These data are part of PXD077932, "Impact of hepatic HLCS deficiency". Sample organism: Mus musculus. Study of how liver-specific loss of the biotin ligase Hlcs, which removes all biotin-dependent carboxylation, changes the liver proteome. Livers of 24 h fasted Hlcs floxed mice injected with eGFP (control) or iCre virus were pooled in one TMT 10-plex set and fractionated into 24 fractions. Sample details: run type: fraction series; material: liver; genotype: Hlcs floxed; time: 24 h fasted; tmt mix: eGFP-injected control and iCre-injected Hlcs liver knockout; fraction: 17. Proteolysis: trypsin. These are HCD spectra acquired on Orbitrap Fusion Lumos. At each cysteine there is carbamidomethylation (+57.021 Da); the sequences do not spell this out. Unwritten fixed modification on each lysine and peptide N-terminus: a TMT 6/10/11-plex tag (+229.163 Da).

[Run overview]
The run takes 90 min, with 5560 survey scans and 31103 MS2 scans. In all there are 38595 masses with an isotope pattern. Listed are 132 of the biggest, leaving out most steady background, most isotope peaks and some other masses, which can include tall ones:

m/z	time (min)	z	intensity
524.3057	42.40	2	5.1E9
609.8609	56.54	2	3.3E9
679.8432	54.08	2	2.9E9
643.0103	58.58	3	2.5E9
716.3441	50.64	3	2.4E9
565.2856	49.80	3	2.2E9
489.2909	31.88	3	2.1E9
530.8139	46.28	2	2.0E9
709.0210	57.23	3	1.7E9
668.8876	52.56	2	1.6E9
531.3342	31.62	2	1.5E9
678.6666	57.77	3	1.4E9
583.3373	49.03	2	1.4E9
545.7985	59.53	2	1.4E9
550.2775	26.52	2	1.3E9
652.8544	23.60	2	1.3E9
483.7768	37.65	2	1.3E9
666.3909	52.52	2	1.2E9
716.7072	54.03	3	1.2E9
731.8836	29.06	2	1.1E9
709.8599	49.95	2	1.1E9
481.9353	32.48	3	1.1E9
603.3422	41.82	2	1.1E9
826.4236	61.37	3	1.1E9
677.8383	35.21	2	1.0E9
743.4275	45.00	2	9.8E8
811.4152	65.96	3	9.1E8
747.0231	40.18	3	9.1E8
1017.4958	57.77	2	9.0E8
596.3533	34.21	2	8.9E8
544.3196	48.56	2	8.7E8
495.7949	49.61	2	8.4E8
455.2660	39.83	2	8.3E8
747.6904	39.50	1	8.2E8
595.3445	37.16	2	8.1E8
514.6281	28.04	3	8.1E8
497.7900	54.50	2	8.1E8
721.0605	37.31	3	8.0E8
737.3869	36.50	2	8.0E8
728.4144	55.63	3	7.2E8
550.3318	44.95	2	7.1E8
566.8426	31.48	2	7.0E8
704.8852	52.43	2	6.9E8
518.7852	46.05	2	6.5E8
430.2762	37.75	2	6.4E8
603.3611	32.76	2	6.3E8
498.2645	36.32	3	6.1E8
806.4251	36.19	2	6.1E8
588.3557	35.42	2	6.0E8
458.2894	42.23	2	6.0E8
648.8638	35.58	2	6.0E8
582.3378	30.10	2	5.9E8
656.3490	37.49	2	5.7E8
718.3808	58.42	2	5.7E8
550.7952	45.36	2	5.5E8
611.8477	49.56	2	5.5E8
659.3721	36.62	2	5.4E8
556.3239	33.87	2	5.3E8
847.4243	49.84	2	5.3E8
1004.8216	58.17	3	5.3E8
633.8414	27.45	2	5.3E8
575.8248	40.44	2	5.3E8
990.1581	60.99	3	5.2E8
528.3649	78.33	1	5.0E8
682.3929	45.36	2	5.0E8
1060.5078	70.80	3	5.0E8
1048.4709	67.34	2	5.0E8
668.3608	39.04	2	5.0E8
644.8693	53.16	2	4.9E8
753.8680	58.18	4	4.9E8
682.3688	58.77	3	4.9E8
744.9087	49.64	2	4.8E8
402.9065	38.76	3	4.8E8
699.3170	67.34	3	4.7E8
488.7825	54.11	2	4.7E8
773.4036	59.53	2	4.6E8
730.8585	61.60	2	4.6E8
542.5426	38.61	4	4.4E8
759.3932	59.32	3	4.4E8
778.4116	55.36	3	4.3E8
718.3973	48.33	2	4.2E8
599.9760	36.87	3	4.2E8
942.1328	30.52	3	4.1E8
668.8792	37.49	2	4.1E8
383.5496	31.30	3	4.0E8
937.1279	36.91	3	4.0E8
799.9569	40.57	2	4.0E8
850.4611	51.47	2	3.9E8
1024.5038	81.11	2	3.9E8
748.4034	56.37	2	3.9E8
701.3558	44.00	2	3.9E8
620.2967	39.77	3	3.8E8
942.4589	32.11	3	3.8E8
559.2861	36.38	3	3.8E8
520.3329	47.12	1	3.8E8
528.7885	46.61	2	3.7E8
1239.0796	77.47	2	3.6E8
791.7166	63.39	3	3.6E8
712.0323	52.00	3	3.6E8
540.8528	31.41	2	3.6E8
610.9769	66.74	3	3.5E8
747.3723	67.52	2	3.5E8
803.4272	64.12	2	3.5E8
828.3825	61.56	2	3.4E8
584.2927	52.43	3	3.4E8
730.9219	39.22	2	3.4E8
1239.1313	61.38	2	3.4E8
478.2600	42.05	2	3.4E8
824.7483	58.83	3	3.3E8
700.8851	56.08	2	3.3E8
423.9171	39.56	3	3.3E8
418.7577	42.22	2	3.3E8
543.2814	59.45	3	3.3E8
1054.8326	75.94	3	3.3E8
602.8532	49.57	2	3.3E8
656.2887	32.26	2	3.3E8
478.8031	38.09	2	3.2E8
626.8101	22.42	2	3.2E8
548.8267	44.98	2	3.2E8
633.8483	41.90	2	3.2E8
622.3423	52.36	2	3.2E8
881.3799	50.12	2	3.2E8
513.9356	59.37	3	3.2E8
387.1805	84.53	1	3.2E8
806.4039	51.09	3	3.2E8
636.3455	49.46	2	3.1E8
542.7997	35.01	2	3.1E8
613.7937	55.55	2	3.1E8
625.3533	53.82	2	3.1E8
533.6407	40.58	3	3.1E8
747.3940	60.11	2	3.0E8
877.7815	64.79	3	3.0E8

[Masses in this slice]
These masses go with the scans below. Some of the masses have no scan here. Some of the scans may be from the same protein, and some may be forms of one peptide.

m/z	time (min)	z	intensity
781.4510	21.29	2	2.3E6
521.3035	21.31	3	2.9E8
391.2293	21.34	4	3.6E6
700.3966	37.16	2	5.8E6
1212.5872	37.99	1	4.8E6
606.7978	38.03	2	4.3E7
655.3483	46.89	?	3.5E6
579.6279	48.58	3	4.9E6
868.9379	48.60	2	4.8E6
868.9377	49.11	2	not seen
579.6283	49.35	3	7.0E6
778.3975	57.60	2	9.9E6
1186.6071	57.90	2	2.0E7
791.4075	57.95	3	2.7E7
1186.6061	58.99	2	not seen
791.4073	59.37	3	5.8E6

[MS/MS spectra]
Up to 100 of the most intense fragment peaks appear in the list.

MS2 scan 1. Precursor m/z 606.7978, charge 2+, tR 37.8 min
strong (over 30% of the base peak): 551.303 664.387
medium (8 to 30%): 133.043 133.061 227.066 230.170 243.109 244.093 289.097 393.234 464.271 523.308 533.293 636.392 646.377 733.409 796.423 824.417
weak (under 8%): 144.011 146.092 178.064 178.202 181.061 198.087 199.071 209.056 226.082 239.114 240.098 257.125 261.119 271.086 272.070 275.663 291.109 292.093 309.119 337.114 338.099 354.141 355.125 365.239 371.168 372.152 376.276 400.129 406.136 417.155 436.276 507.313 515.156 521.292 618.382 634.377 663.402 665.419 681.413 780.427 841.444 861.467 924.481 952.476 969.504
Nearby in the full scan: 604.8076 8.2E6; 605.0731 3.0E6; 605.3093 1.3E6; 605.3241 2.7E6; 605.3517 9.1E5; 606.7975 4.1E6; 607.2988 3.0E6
Ions assigned: 133.061 is y1 | 261.119 is y2 | 393.234 is b1 | 464.271 is b2 | 551.303 is b3 | 664.387 is b4 | 824.417 is b5 | 952.476 is b6 | 243.109 is y2-18 | 244.093 is y2-17 | 371.168 is y3-18 | 372.152 is y3-17 | 533.293 is b3-18 | 646.377 is b4-18 | 365.239 is a1 | 436.276 is a2 | 523.308 is a3 | 636.392 is a4 | 796.423 is a5 | 924.481 is a6 | 257.125 is internal-QQ | 289.097 is internal-CQ | 417.155 is internal-CQQ | 133.043 is imm. C(cam) | 230.170 is cleaved tag
Suggested sequence: YASICQQN, very strong, 99%

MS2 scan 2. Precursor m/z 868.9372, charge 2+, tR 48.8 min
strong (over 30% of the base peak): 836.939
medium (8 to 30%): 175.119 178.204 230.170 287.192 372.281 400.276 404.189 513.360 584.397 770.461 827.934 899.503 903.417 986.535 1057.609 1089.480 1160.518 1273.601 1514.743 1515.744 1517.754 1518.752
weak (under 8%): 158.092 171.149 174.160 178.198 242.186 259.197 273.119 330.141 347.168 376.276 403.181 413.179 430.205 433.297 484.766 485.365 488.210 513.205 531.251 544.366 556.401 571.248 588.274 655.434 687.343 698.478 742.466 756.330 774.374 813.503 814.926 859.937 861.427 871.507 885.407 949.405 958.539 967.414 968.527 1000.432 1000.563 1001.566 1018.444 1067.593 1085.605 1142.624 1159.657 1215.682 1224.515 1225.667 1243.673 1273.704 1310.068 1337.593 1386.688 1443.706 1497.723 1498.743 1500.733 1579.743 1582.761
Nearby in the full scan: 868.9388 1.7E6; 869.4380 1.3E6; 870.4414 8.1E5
Ions assigned: 175.119 is y1 | 347.168 is y3 | 967.414 is y9 | 1224.515 is y12 | 1337.593 is y13 | 287.192 is b1 | 400.276 is b2 | 513.360 is b3 | 584.397 is b4 | 655.434 is b5 | 770.461 is b6 | 899.503 is b7 | 986.535 is b8 | 1085.605 is b9 | 1142.624 is b10 | 1243.673 is b11 | 158.092 is y1-17 | 273.119 is y2-17 | 330.141 is y3-17 | 430.205 is y4-64 | 531.251 is y5-64 | 588.274 is y6-64 | 687.343 is y7-64 | 774.374 is y8-64 | 903.417 is y9-64 | 949.405 is y9-18 | 1018.444 is y10-64 | 1089.480 is y11-64 | 1160.518 is y12-64 | 1273.601 is y13-64 | 1386.688 is y14-64 | 968.527 is b8-18 | 1067.593 is b9-18 | 1225.667 is b11-18 | 259.197 is a1 | 372.281 is a2 | 485.365 is a3 | 556.401 is a4 | 742.466 is a6 | 871.507 is a7 | 958.539 is a8 | 1057.609 is a9 | 1215.682 is a11 | 836.939 is precursor-64^2 | 859.937 is precursor-18^2 | 230.170 is cleaved tag
Suggested sequence: GILAADESVGTM[Oxidation]GN[Deamidated]R, very strong, 99%

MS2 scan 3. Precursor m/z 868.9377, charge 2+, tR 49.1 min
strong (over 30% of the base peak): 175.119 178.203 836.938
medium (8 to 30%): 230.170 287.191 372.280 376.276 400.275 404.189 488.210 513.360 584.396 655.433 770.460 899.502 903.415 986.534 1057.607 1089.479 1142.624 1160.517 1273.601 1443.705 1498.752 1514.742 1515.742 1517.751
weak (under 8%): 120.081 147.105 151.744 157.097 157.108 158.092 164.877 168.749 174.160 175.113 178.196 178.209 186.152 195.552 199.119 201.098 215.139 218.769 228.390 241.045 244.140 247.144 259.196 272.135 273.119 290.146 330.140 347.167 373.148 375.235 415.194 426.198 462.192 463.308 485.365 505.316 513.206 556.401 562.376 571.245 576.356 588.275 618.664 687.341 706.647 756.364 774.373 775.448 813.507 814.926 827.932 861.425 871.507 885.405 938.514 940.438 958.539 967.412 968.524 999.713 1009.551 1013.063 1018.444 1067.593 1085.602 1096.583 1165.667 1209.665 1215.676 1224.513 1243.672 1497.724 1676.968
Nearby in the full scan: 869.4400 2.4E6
The same precursor as scan 2 and at about the same time. The peaks in common include that scan's b8, b9, b10, b11, y1, y3, y9 and y12.
Ions assigned: 175.119 is y1 | 290.146 is y2 | 347.167 is y3 | 967.412 is y9 | 1224.513 is y12 | 287.191 is b1 | 400.275 is b2 | 513.360 is b3 | 584.396 is b4 | 655.433 is b5 | 770.460 is b6 | 899.502 is b7 | 986.534 is b8 | 1085.602 is b9 | 1142.624 is b10 | 1243.672 is b11 | 157.108 is y1-18 | 158.092 is y1-17 | 272.135 is y2-18 | 273.119 is y2-17 | 330.140 is y3-17 | 588.275 is y6-64 | 687.341 is y7-64 | 774.373 is y8-64 | 903.415 is y9-64 | 1018.444 is y10-64 | 1089.479 is y11-64 | 1160.517 is y12-64 | 1273.601 is y13-64 | 968.524 is b8-18 | 1067.593 is b9-18 | 1498.752 is b14-64 | 259.196 is a1 | 372.280 is a2 | 485.365 is a3 | 556.401 is a4 | 871.507 is a7 | 958.539 is a8 | 1057.607 is a9 | 1215.676 is a11 | 836.938 is precursor-64^2 | 230.170 is cleaved tag
Suggested sequence: GILAADESVGTM[Oxidation]GN[Deamidated]R, very strong, 99%

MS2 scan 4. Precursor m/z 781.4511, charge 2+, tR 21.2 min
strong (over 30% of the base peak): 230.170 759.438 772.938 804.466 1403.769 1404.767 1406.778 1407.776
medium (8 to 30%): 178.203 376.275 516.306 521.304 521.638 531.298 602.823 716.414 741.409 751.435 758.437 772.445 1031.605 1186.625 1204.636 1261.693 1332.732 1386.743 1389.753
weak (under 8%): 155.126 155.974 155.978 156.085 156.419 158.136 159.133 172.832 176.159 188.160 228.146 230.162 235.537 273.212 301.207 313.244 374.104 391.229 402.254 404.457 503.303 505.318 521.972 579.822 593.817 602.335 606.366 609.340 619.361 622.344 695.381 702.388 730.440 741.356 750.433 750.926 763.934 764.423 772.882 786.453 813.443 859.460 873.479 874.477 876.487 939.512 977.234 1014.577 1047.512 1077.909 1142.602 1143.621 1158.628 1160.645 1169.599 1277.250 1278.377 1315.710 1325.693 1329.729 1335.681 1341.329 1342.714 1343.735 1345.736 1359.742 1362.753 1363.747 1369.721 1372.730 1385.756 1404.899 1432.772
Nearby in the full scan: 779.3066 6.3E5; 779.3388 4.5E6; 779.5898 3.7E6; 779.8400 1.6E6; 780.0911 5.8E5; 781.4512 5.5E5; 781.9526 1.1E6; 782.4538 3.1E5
Ions assigned: 376.275 is y1 | 505.318 is y2 | 606.366 is y3 | 804.466 is y5 | 1031.605 is y7 | 516.306 is y7^2 | 1160.645 is y8 | 1261.693 is y9 | 301.207 is b1 | 402.254 is b2 | 531.298 is b3 | 602.335 is b4 | 758.437 is b5 | 1186.625 is b9 | 593.817 is b9^2 | 786.453 is y5-18 | 1014.577 is y7-17 | 1143.621 is y8-17 | 622.344 is y9-18^2 | 741.409 is b5-17 | 939.512 is b7-17 | 1169.599 is b9-17 | 273.212 is a1 | 503.303 is a3 | 730.440 is a5 | 1158.628 is a9 | 772.445 is precursor-18^2 | 772.938 is precursor-17^2 | 230.170 is cleaved tag
Suggested sequence: ATEARPTTEK, very strong, 99%

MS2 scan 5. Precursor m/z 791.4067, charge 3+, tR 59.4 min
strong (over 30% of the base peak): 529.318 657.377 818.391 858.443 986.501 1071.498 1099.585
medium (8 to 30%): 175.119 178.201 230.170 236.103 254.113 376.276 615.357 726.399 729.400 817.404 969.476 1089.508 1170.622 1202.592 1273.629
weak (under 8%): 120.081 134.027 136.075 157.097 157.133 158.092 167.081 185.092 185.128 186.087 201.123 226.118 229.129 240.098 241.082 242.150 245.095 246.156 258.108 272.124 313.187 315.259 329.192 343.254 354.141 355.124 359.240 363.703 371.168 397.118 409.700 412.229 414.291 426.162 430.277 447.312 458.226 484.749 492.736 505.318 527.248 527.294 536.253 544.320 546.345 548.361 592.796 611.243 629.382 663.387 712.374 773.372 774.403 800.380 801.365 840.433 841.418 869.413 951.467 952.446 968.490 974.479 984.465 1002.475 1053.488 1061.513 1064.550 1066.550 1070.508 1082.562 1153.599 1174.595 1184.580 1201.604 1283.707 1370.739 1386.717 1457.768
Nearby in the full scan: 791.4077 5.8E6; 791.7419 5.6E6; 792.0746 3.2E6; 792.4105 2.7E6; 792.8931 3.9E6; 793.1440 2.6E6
Ions assigned: 175.119 is y1 | 246.156 is y2 | 359.240 is y3 | 430.277 is y4 | 544.320 is y5 | 615.357 is y6 | 729.400 is y7 | 858.443 is y8 | 986.501 is y9 | 1099.585 is y10 | 1170.622 is y11 | 1283.707 is y12 | 1370.739 is y13 | 1457.768 is y14 | 343.254 is b1 | 414.291 is b2 | 529.318 is b3 | 818.391 is b5 | 1002.475 is b7 | 1089.508 is b8 | 1202.592 is b9 | 1273.629 is b10 | 1386.717 is b11 | 158.092 is y1-17 | 229.129 is y2-17 | 527.294 is y5-17 | 712.374 is y7-17 | 840.433 is y8-18 | 841.418 is y8-17 | 968.490 is y9-18 | 969.476 is y9-17 | 484.749 is y9-18^2 | 1082.562 is y10-17 | 1153.599 is y11-17 | 800.380 is b5-18 | 801.365 is b5-17 | 984.465 is b7-18 | 1071.498 is b8-18 | 1184.580 is b9-18 | 315.259 is a1 | 974.479 is a7 | 1061.513 is a8 | 1174.595 is a9 | 157.097 is internal-PS-28 | 157.133 is internal-LA-28 | 167.081 is internal-PS-18 | 185.092 is internal-PS | 185.128 is internal-LA | 186.087 is internal-NA | 201.123 is internal-SL | 240.098 is internal-QE-18 | 242.150 is internal-IQ | 254.113 is internal-PSS-18 | 258.108 is internal-QE | 272.124 is internal-PSS | 313.187 is internal-AIQ | 371.168 is internal-NANA | 230.170 is cleaved tag
Suggested sequence: IADQ[Deamidated]CPSSLAIQENANALAR, strong, 85%

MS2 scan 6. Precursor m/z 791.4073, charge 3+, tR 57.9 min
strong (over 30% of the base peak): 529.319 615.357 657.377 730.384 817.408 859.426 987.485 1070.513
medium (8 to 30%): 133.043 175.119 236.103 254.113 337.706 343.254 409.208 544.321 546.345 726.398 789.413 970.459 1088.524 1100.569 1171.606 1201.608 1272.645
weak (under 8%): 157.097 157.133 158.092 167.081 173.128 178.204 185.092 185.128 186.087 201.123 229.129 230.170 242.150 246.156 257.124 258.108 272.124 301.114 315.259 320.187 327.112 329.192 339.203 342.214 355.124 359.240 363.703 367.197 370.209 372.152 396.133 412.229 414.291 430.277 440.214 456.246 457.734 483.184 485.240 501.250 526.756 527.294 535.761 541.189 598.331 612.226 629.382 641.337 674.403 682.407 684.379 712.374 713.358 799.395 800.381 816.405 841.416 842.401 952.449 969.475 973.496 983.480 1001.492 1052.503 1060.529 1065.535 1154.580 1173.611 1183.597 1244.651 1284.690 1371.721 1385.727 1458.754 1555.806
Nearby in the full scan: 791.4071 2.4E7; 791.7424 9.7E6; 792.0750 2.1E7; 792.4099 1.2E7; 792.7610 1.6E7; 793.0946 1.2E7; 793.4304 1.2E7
Same precursor as scan 5, but 2 min earlier. A modification may sit on another residue here, which would move the fragments between the two sites. Recurring here: scan 5's b2, b3, y1, y2, y3, y4, y5 and y6.
Ions assigned: 175.119 is y1 | 246.156 is y2 | 359.240 is y3 | 430.277 is y4 | 544.321 is y5 | 615.357 is y6 | 730.384 is y7 | 859.426 is y8 | 987.485 is y9 | 1100.569 is y10 | 1171.606 is y11 | 1284.690 is y12 | 1371.721 is y13 | 1458.754 is y14 | 1555.806 is y15 | 343.254 is b1 | 414.291 is b2 | 529.319 is b3 | 657.377 is b4 | 817.408 is b5 | 1001.492 is b7 | 1088.524 is b8 | 1201.608 is b9 | 1272.645 is b10 | 1385.727 is b11 | 158.092 is y1-17 | 229.129 is y2-17 | 342.214 is y3-17 | 527.294 is y5-17 | 598.331 is y6-17 | 713.358 is y7-17 | 841.416 is y8-18 | 842.401 is y8-17 | 969.475 is y9-18 | 970.459 is y9-17 | 485.240 is y9-18^2 | 1154.580 is y11-17 | 799.395 is b5-18 | 800.381 is b5-17 | 983.480 is b7-18 | 1070.513 is b8-18 | 1183.597 is b9-18 | 315.259 is a1 | 629.382 is a4 | 789.413 is a5 | 973.496 is a7 | 1060.529 is a8 | 1173.611 is a9 | 1244.651 is a10 | 157.097 is internal-PS-28 | 157.133 is internal-LA-28 | 167.081 is internal-PS-18 | 173.128 is internal-SL-28 | 185.092 is internal-PS | 185.128 is internal-LA | 186.087 is internal-AN | 201.123 is internal-SL | 242.150 is internal-IQ | 254.113 is internal-PSS-18 | 257.124 is internal-ANA | 258.108 is internal-QE | 272.124 is internal-PSS | 301.114 is internal-N[Deamidated]AN | 370.209 is internal-ANAL | 372.152 is internal-N[Deamidated]ANA | 456.246 is internal-PSSLA | 133.043 is imm. C(cam) | 230.170 is cleaved tag
Suggested sequence: IADQCPSSLAIQEN[Deamidated]ANALAR, very strong, 99%

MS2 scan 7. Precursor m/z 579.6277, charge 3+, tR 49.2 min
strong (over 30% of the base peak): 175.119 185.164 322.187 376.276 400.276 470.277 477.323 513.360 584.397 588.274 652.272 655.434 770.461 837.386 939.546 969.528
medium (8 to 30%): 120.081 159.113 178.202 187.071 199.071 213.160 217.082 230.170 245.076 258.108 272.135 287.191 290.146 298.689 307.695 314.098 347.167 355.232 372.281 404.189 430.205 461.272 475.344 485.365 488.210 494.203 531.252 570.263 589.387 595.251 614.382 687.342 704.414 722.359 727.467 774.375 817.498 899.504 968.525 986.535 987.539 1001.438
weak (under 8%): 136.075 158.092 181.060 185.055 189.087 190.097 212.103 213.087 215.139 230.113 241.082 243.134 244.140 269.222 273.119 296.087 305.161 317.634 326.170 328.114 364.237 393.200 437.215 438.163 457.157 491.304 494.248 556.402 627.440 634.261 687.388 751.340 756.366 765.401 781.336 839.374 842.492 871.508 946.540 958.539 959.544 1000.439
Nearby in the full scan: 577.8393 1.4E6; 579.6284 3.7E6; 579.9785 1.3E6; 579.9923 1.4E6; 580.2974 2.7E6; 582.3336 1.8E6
The same neutral mass as scan 3, in a different charge state and at about the same time. Shared peaks include that scan's b4, b5, b6, b7, b8, y1, y2 and y3.
Ions assigned: 175.119 is y1 | 290.146 is y2 | 347.167 is y3 | 494.203 is y4 | 595.251 is y5 | 652.272 is y6 | 751.340 is y7 | 287.191 is b1 | 400.276 is b2 | 513.360 is b3 | 584.397 is b4 | 655.434 is b5 | 770.461 is b6 | 899.504 is b7 | 986.535 is b8 | 158.092 is y1-17 | 272.135 is y2-18 | 273.119 is y2-17 | 430.205 is y4-64 | 531.252 is y5-64 | 588.274 is y6-64 | 634.261 is y6-18 | 317.634 is y6-18^2 | 687.342 is y7-64 | 774.375 is y8-64 | 968.525 is b8-18 | 372.281 is a2 | 485.365 is a3 | 556.402 is a4 | 627.440 is a5 | 871.508 is a7 | 958.539 is a8 | 258.108 is internal-AAD | 230.170 is cleaved tag | 959.544 is a8 iso1
Suggested sequence: GILAADESVGTM[Oxidation]GN[Deamidated]R, very strong, 99%

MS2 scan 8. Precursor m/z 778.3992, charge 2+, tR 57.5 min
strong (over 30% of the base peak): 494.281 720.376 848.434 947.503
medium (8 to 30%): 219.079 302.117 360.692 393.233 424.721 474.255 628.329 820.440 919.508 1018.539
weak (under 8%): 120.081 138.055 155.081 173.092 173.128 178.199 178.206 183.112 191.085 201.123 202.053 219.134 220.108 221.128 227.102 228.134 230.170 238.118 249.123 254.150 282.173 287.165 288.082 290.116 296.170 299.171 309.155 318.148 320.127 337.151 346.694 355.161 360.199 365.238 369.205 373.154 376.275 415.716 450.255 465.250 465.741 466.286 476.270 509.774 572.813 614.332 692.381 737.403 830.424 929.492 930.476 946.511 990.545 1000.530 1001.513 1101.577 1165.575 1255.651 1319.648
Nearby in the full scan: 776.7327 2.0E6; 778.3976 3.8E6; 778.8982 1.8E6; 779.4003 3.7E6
Ions assigned: 219.134 is y2 | 393.233 is b1 | 494.281 is b2 | 720.376 is b4 | 848.434 is b5 | 947.503 is b6 | 1018.539 is b7 | 1165.575 is b8 | 201.123 is y2-18 | 474.255 is y5-64 | 476.270 is b2-18 | 830.424 is b5-18 | 929.492 is b6-18 | 930.476 is b6-17 | 1000.530 is b7-18 | 1001.513 is b7-17 | 1101.577 is b8-64 | 1319.648 is b10-18 | 365.238 is a1 | 466.286 is a2 | 692.381 is a4 | 820.440 is a5 | 919.508 is a6 | 990.545 is a7 | 155.081 is internal-AT-18 | 173.092 is internal-AT | 191.085 is internal-AM[Oxidation]-28 | 219.079 is internal-AM[Oxidation] | 227.102 is internal-PE | 228.134 is internal-QV | 290.116 is internal-AM[Oxidation]A | 299.171 is internal-QVA | 302.117 is internal-M[Oxidation]AT-18 | 318.148 is internal-VAM[Oxidation] | 320.127 is internal-M[Oxidation]AT | 337.151 is internal-PEQ-18 | 355.161 is internal-PEQ | 230.170 is cleaved tag
Suggested sequence: YTPEQVAM[Oxidation]ATVT, very strong, 99%

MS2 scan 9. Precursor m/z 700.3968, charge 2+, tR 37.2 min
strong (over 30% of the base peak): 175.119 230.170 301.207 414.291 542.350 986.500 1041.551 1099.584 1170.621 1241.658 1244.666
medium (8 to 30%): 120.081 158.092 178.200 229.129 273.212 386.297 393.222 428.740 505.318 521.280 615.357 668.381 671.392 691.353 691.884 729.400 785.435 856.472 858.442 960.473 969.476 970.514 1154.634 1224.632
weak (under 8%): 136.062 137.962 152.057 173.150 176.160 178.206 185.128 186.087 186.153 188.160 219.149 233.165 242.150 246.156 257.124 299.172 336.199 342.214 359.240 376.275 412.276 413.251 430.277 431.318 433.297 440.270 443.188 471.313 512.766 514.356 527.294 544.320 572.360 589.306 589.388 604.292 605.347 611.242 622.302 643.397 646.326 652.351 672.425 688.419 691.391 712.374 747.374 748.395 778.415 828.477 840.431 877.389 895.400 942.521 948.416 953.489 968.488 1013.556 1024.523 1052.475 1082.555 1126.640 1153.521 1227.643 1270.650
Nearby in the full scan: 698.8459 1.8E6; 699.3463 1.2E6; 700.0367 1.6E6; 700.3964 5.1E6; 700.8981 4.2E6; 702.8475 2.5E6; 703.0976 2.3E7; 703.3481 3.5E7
Against scan 5, the neutral mass is about 972.42 Da lighter. Shared peaks include scan 5's y3, y4, y5, y6, y7, y8, y9 and y10. Moved by the same mass: scan 5's b10 to 301.207 (b1 here), b11 to 414.291 (b2 here).
Ions assigned: 175.119 is y1 | 246.156 is y2 | 359.240 is y3 | 430.277 is y4 | 544.320 is y5 | 615.357 is y6 | 729.400 is y7 | 858.442 is y8 | 986.500 is y9 | 1099.584 is y10 | 301.207 is b1 | 414.291 is b2 | 542.350 is b3 | 671.392 is b4 | 785.435 is b5 | 856.472 is b6 | 970.514 is b7 | 1041.551 is b8 | 1154.634 is b9 | 158.092 is y1-17 | 229.129 is y2-17 | 342.214 is y3-17 | 413.251 is y4-17 | 527.294 is y5-17 | 712.374 is y7-17 | 840.431 is y8-18 | 968.488 is y9-18 | 969.476 is y9-17 | 1082.555 is y10-17 | 953.489 is b7-17 | 1024.523 is b8-17 | 273.212 is a1 | 386.297 is a2 | 514.356 is a3 | 643.397 is a4 | 828.477 is a6 | 942.521 is a7 | 1013.556 is a8 | 1126.640 is a9 | 691.391 is precursor-18^2 | 691.884 is precursor-17^2 | 185.128 is internal-AL | 186.087 is internal-NA | 242.150 is internal-IQ | 257.124 is internal-ANA | 299.172 is internal-NAL | 443.188 is internal-QENA | 230.170 is cleaved tag
Suggested sequence: AIQENANALAR, very strong, 99%

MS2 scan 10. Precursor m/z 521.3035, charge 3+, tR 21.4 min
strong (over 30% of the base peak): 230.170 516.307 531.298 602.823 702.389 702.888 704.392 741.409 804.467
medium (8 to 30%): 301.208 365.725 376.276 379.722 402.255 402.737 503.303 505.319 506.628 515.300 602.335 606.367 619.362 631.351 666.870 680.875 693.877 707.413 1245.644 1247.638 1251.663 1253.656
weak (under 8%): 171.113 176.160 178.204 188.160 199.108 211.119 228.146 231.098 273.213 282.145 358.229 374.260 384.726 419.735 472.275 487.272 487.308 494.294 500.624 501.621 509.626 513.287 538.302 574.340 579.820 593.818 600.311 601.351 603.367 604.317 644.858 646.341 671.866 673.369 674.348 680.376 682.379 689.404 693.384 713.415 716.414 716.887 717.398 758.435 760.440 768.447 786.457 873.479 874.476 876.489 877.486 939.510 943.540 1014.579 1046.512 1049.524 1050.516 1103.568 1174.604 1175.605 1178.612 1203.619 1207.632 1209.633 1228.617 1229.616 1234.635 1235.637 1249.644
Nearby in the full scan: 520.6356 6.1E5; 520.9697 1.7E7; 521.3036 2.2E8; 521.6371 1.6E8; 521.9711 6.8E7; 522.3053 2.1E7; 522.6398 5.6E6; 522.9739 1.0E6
Same neutral mass as scan 4, at another charge and at about the same time. The peaks in common include scan 4's b4, b5, b9^2, y1, y2, y3, y5 and y7^2.
Ions assigned: 376.276 is y1 | 505.319 is y2 | 606.367 is y3 | 707.413 is y4 | 804.467 is y5 | 402.737 is y5^2 | 516.307 is y7^2 | 631.351 is y9^2 | 301.208 is b1 | 402.255 is b2 | 531.298 is b3 | 602.335 is b4 | 758.435 is b5 | 379.722 is b5^2 | 593.818 is b9^2 | 487.308 is y2-18 | 689.404 is y4-18 | 786.457 is y5-18 | 943.540 is y6-17 | 472.275 is y6-17^2 | 1014.579 is y7-17 | 513.287 is b3-18 | 741.409 is b5-17 | 419.735 is b6-17^2 | 939.510 is b7-17 | 273.213 is a1 | 374.260 is a2 | 503.303 is a3 | 574.340 is a4 | 515.300 is precursor-18^3 | 171.113 is internal-PT-28 | 199.108 is internal-PT | 228.146 is internal-AR | 231.098 is internal-TE | 230.170 is cleaved tag
Suggested sequence: ATEARPTTEK, very strong, 99%

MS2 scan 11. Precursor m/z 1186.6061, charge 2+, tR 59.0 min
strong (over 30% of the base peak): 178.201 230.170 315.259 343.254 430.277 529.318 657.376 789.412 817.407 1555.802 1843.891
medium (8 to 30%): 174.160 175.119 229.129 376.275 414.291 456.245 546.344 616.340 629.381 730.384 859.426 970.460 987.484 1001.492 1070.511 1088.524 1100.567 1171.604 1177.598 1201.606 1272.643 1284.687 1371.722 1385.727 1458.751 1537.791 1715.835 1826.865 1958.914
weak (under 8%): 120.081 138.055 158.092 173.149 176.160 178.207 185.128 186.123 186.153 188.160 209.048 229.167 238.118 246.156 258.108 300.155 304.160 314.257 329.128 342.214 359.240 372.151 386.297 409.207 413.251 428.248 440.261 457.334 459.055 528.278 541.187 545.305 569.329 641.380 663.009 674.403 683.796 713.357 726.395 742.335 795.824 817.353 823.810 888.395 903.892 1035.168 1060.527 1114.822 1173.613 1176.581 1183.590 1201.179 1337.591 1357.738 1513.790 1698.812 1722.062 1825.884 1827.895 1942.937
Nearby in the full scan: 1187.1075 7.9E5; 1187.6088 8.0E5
The same neutral mass as scan 5, in a different charge state and at about the same time. A modification may sit on another residue here, which would move the fragments between the two sites. The peaks in common include that scan's b1, b2, b3, y1, y2, y3 and y4.
Ions assigned: 175.119 is y1 | 246.156 is y2 | 359.240 is y3 | 430.277 is y4 | 545.305 is y5 | 616.340 is y6 | 730.384 is y7 | 859.426 is y8 | 987.484 is y9 | 1100.567 is y10 | 1171.604 is y11 | 1284.687 is y12 | 1371.722 is y13 | 1458.751 is y14 | 1555.802 is y15 | 1715.835 is y16 | 1843.891 is y17 | 1958.914 is y18 | 343.254 is b1 | 414.291 is b2 | 529.318 is b3 | 657.376 is b4 | 817.407 is b5 | 1001.492 is b7 | 1088.524 is b8 | 1201.606 is b9 | 1272.643 is b10 | 1385.727 is b11 | 1513.790 is b12 | 1827.895 is b15 | 1942.937 is b16 | 158.092 is y1-17 | 229.129 is y2-17 | 342.214 is y3-17 | 413.251 is y4-17 | 528.278 is y5-17 | 713.357 is y7-17 | 970.460 is y9-17 | 1537.791 is y15-18 | 1698.812 is y16-17 | 1825.884 is y17-18 | 1826.865 is y17-17 | 1070.511 is b8-18 | 1183.590 is b9-18 | 315.259 is a1 | 386.297 is a2 | 629.381 is a4 | 789.412 is a5 | 1060.527 is a8 | 1173.613 is a9 | 1357.738 is a11 | 1177.598 is precursor-18^2 | 185.128 is internal-LA | 258.108 is internal-QE | 300.155 is internal-N[Deamidated]AL | 372.151 is internal-QEN | 456.245 is internal-PSSLA | 569.329 is internal-PSSLAI | 230.170 is cleaved tag
Suggested sequence: IADQCPSSLAIQENAN[Deamidated]ALAR, very strong, 99%

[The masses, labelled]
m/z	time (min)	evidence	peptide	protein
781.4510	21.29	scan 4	ATEARPTTEK	Sardh
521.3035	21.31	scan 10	ATEARPTTEK	Sardh
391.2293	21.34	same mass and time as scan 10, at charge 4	ATEARPTTEK	Sardh
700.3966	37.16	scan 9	AIQENANALAR	Aldob
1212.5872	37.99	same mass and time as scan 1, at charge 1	YASICQQN	Aldob (or a close relative)
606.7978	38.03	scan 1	YASICQQN	Aldob (or a close relative)
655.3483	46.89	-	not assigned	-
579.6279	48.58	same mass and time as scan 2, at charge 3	GILAADESVGTM[Oxidation]GN[Deamidated]R	Aldob
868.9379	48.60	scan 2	GILAADESVGTM[Oxidation]GN[Deamidated]R	Aldob
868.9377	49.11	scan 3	GILAADESVGTM[Oxidation]GN[Deamidated]R	Aldob
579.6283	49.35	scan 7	GILAADESVGTM[Oxidation]GN[Deamidated]R	Aldob
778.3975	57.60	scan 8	YTPEQVAM[Oxidation]ATVT	Aldob
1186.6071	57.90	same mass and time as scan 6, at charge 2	IADQCPSSLAIQEN[Deamidated]ANALAR	Aldob
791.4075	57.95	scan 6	IADQCPSSLAIQEN[Deamidated]ANALAR	Aldob
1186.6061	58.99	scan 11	IADQCPSSLAIQENAN[Deamidated]ALAR	Aldob
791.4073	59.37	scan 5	IADQ[Deamidated]CPSSLAIQENANALAR	Aldob

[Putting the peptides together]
- Scans 1, 2, 3, 5, 6, 7, 8, 9 and 11: 5 peptides of Fructose-bisphosphate aldolase B (Aldob, Q91Y97). These scans cover residues 29-43, 154-181 and 244-255 of its 364 residues. 1 of the peptides could also come from a close relative.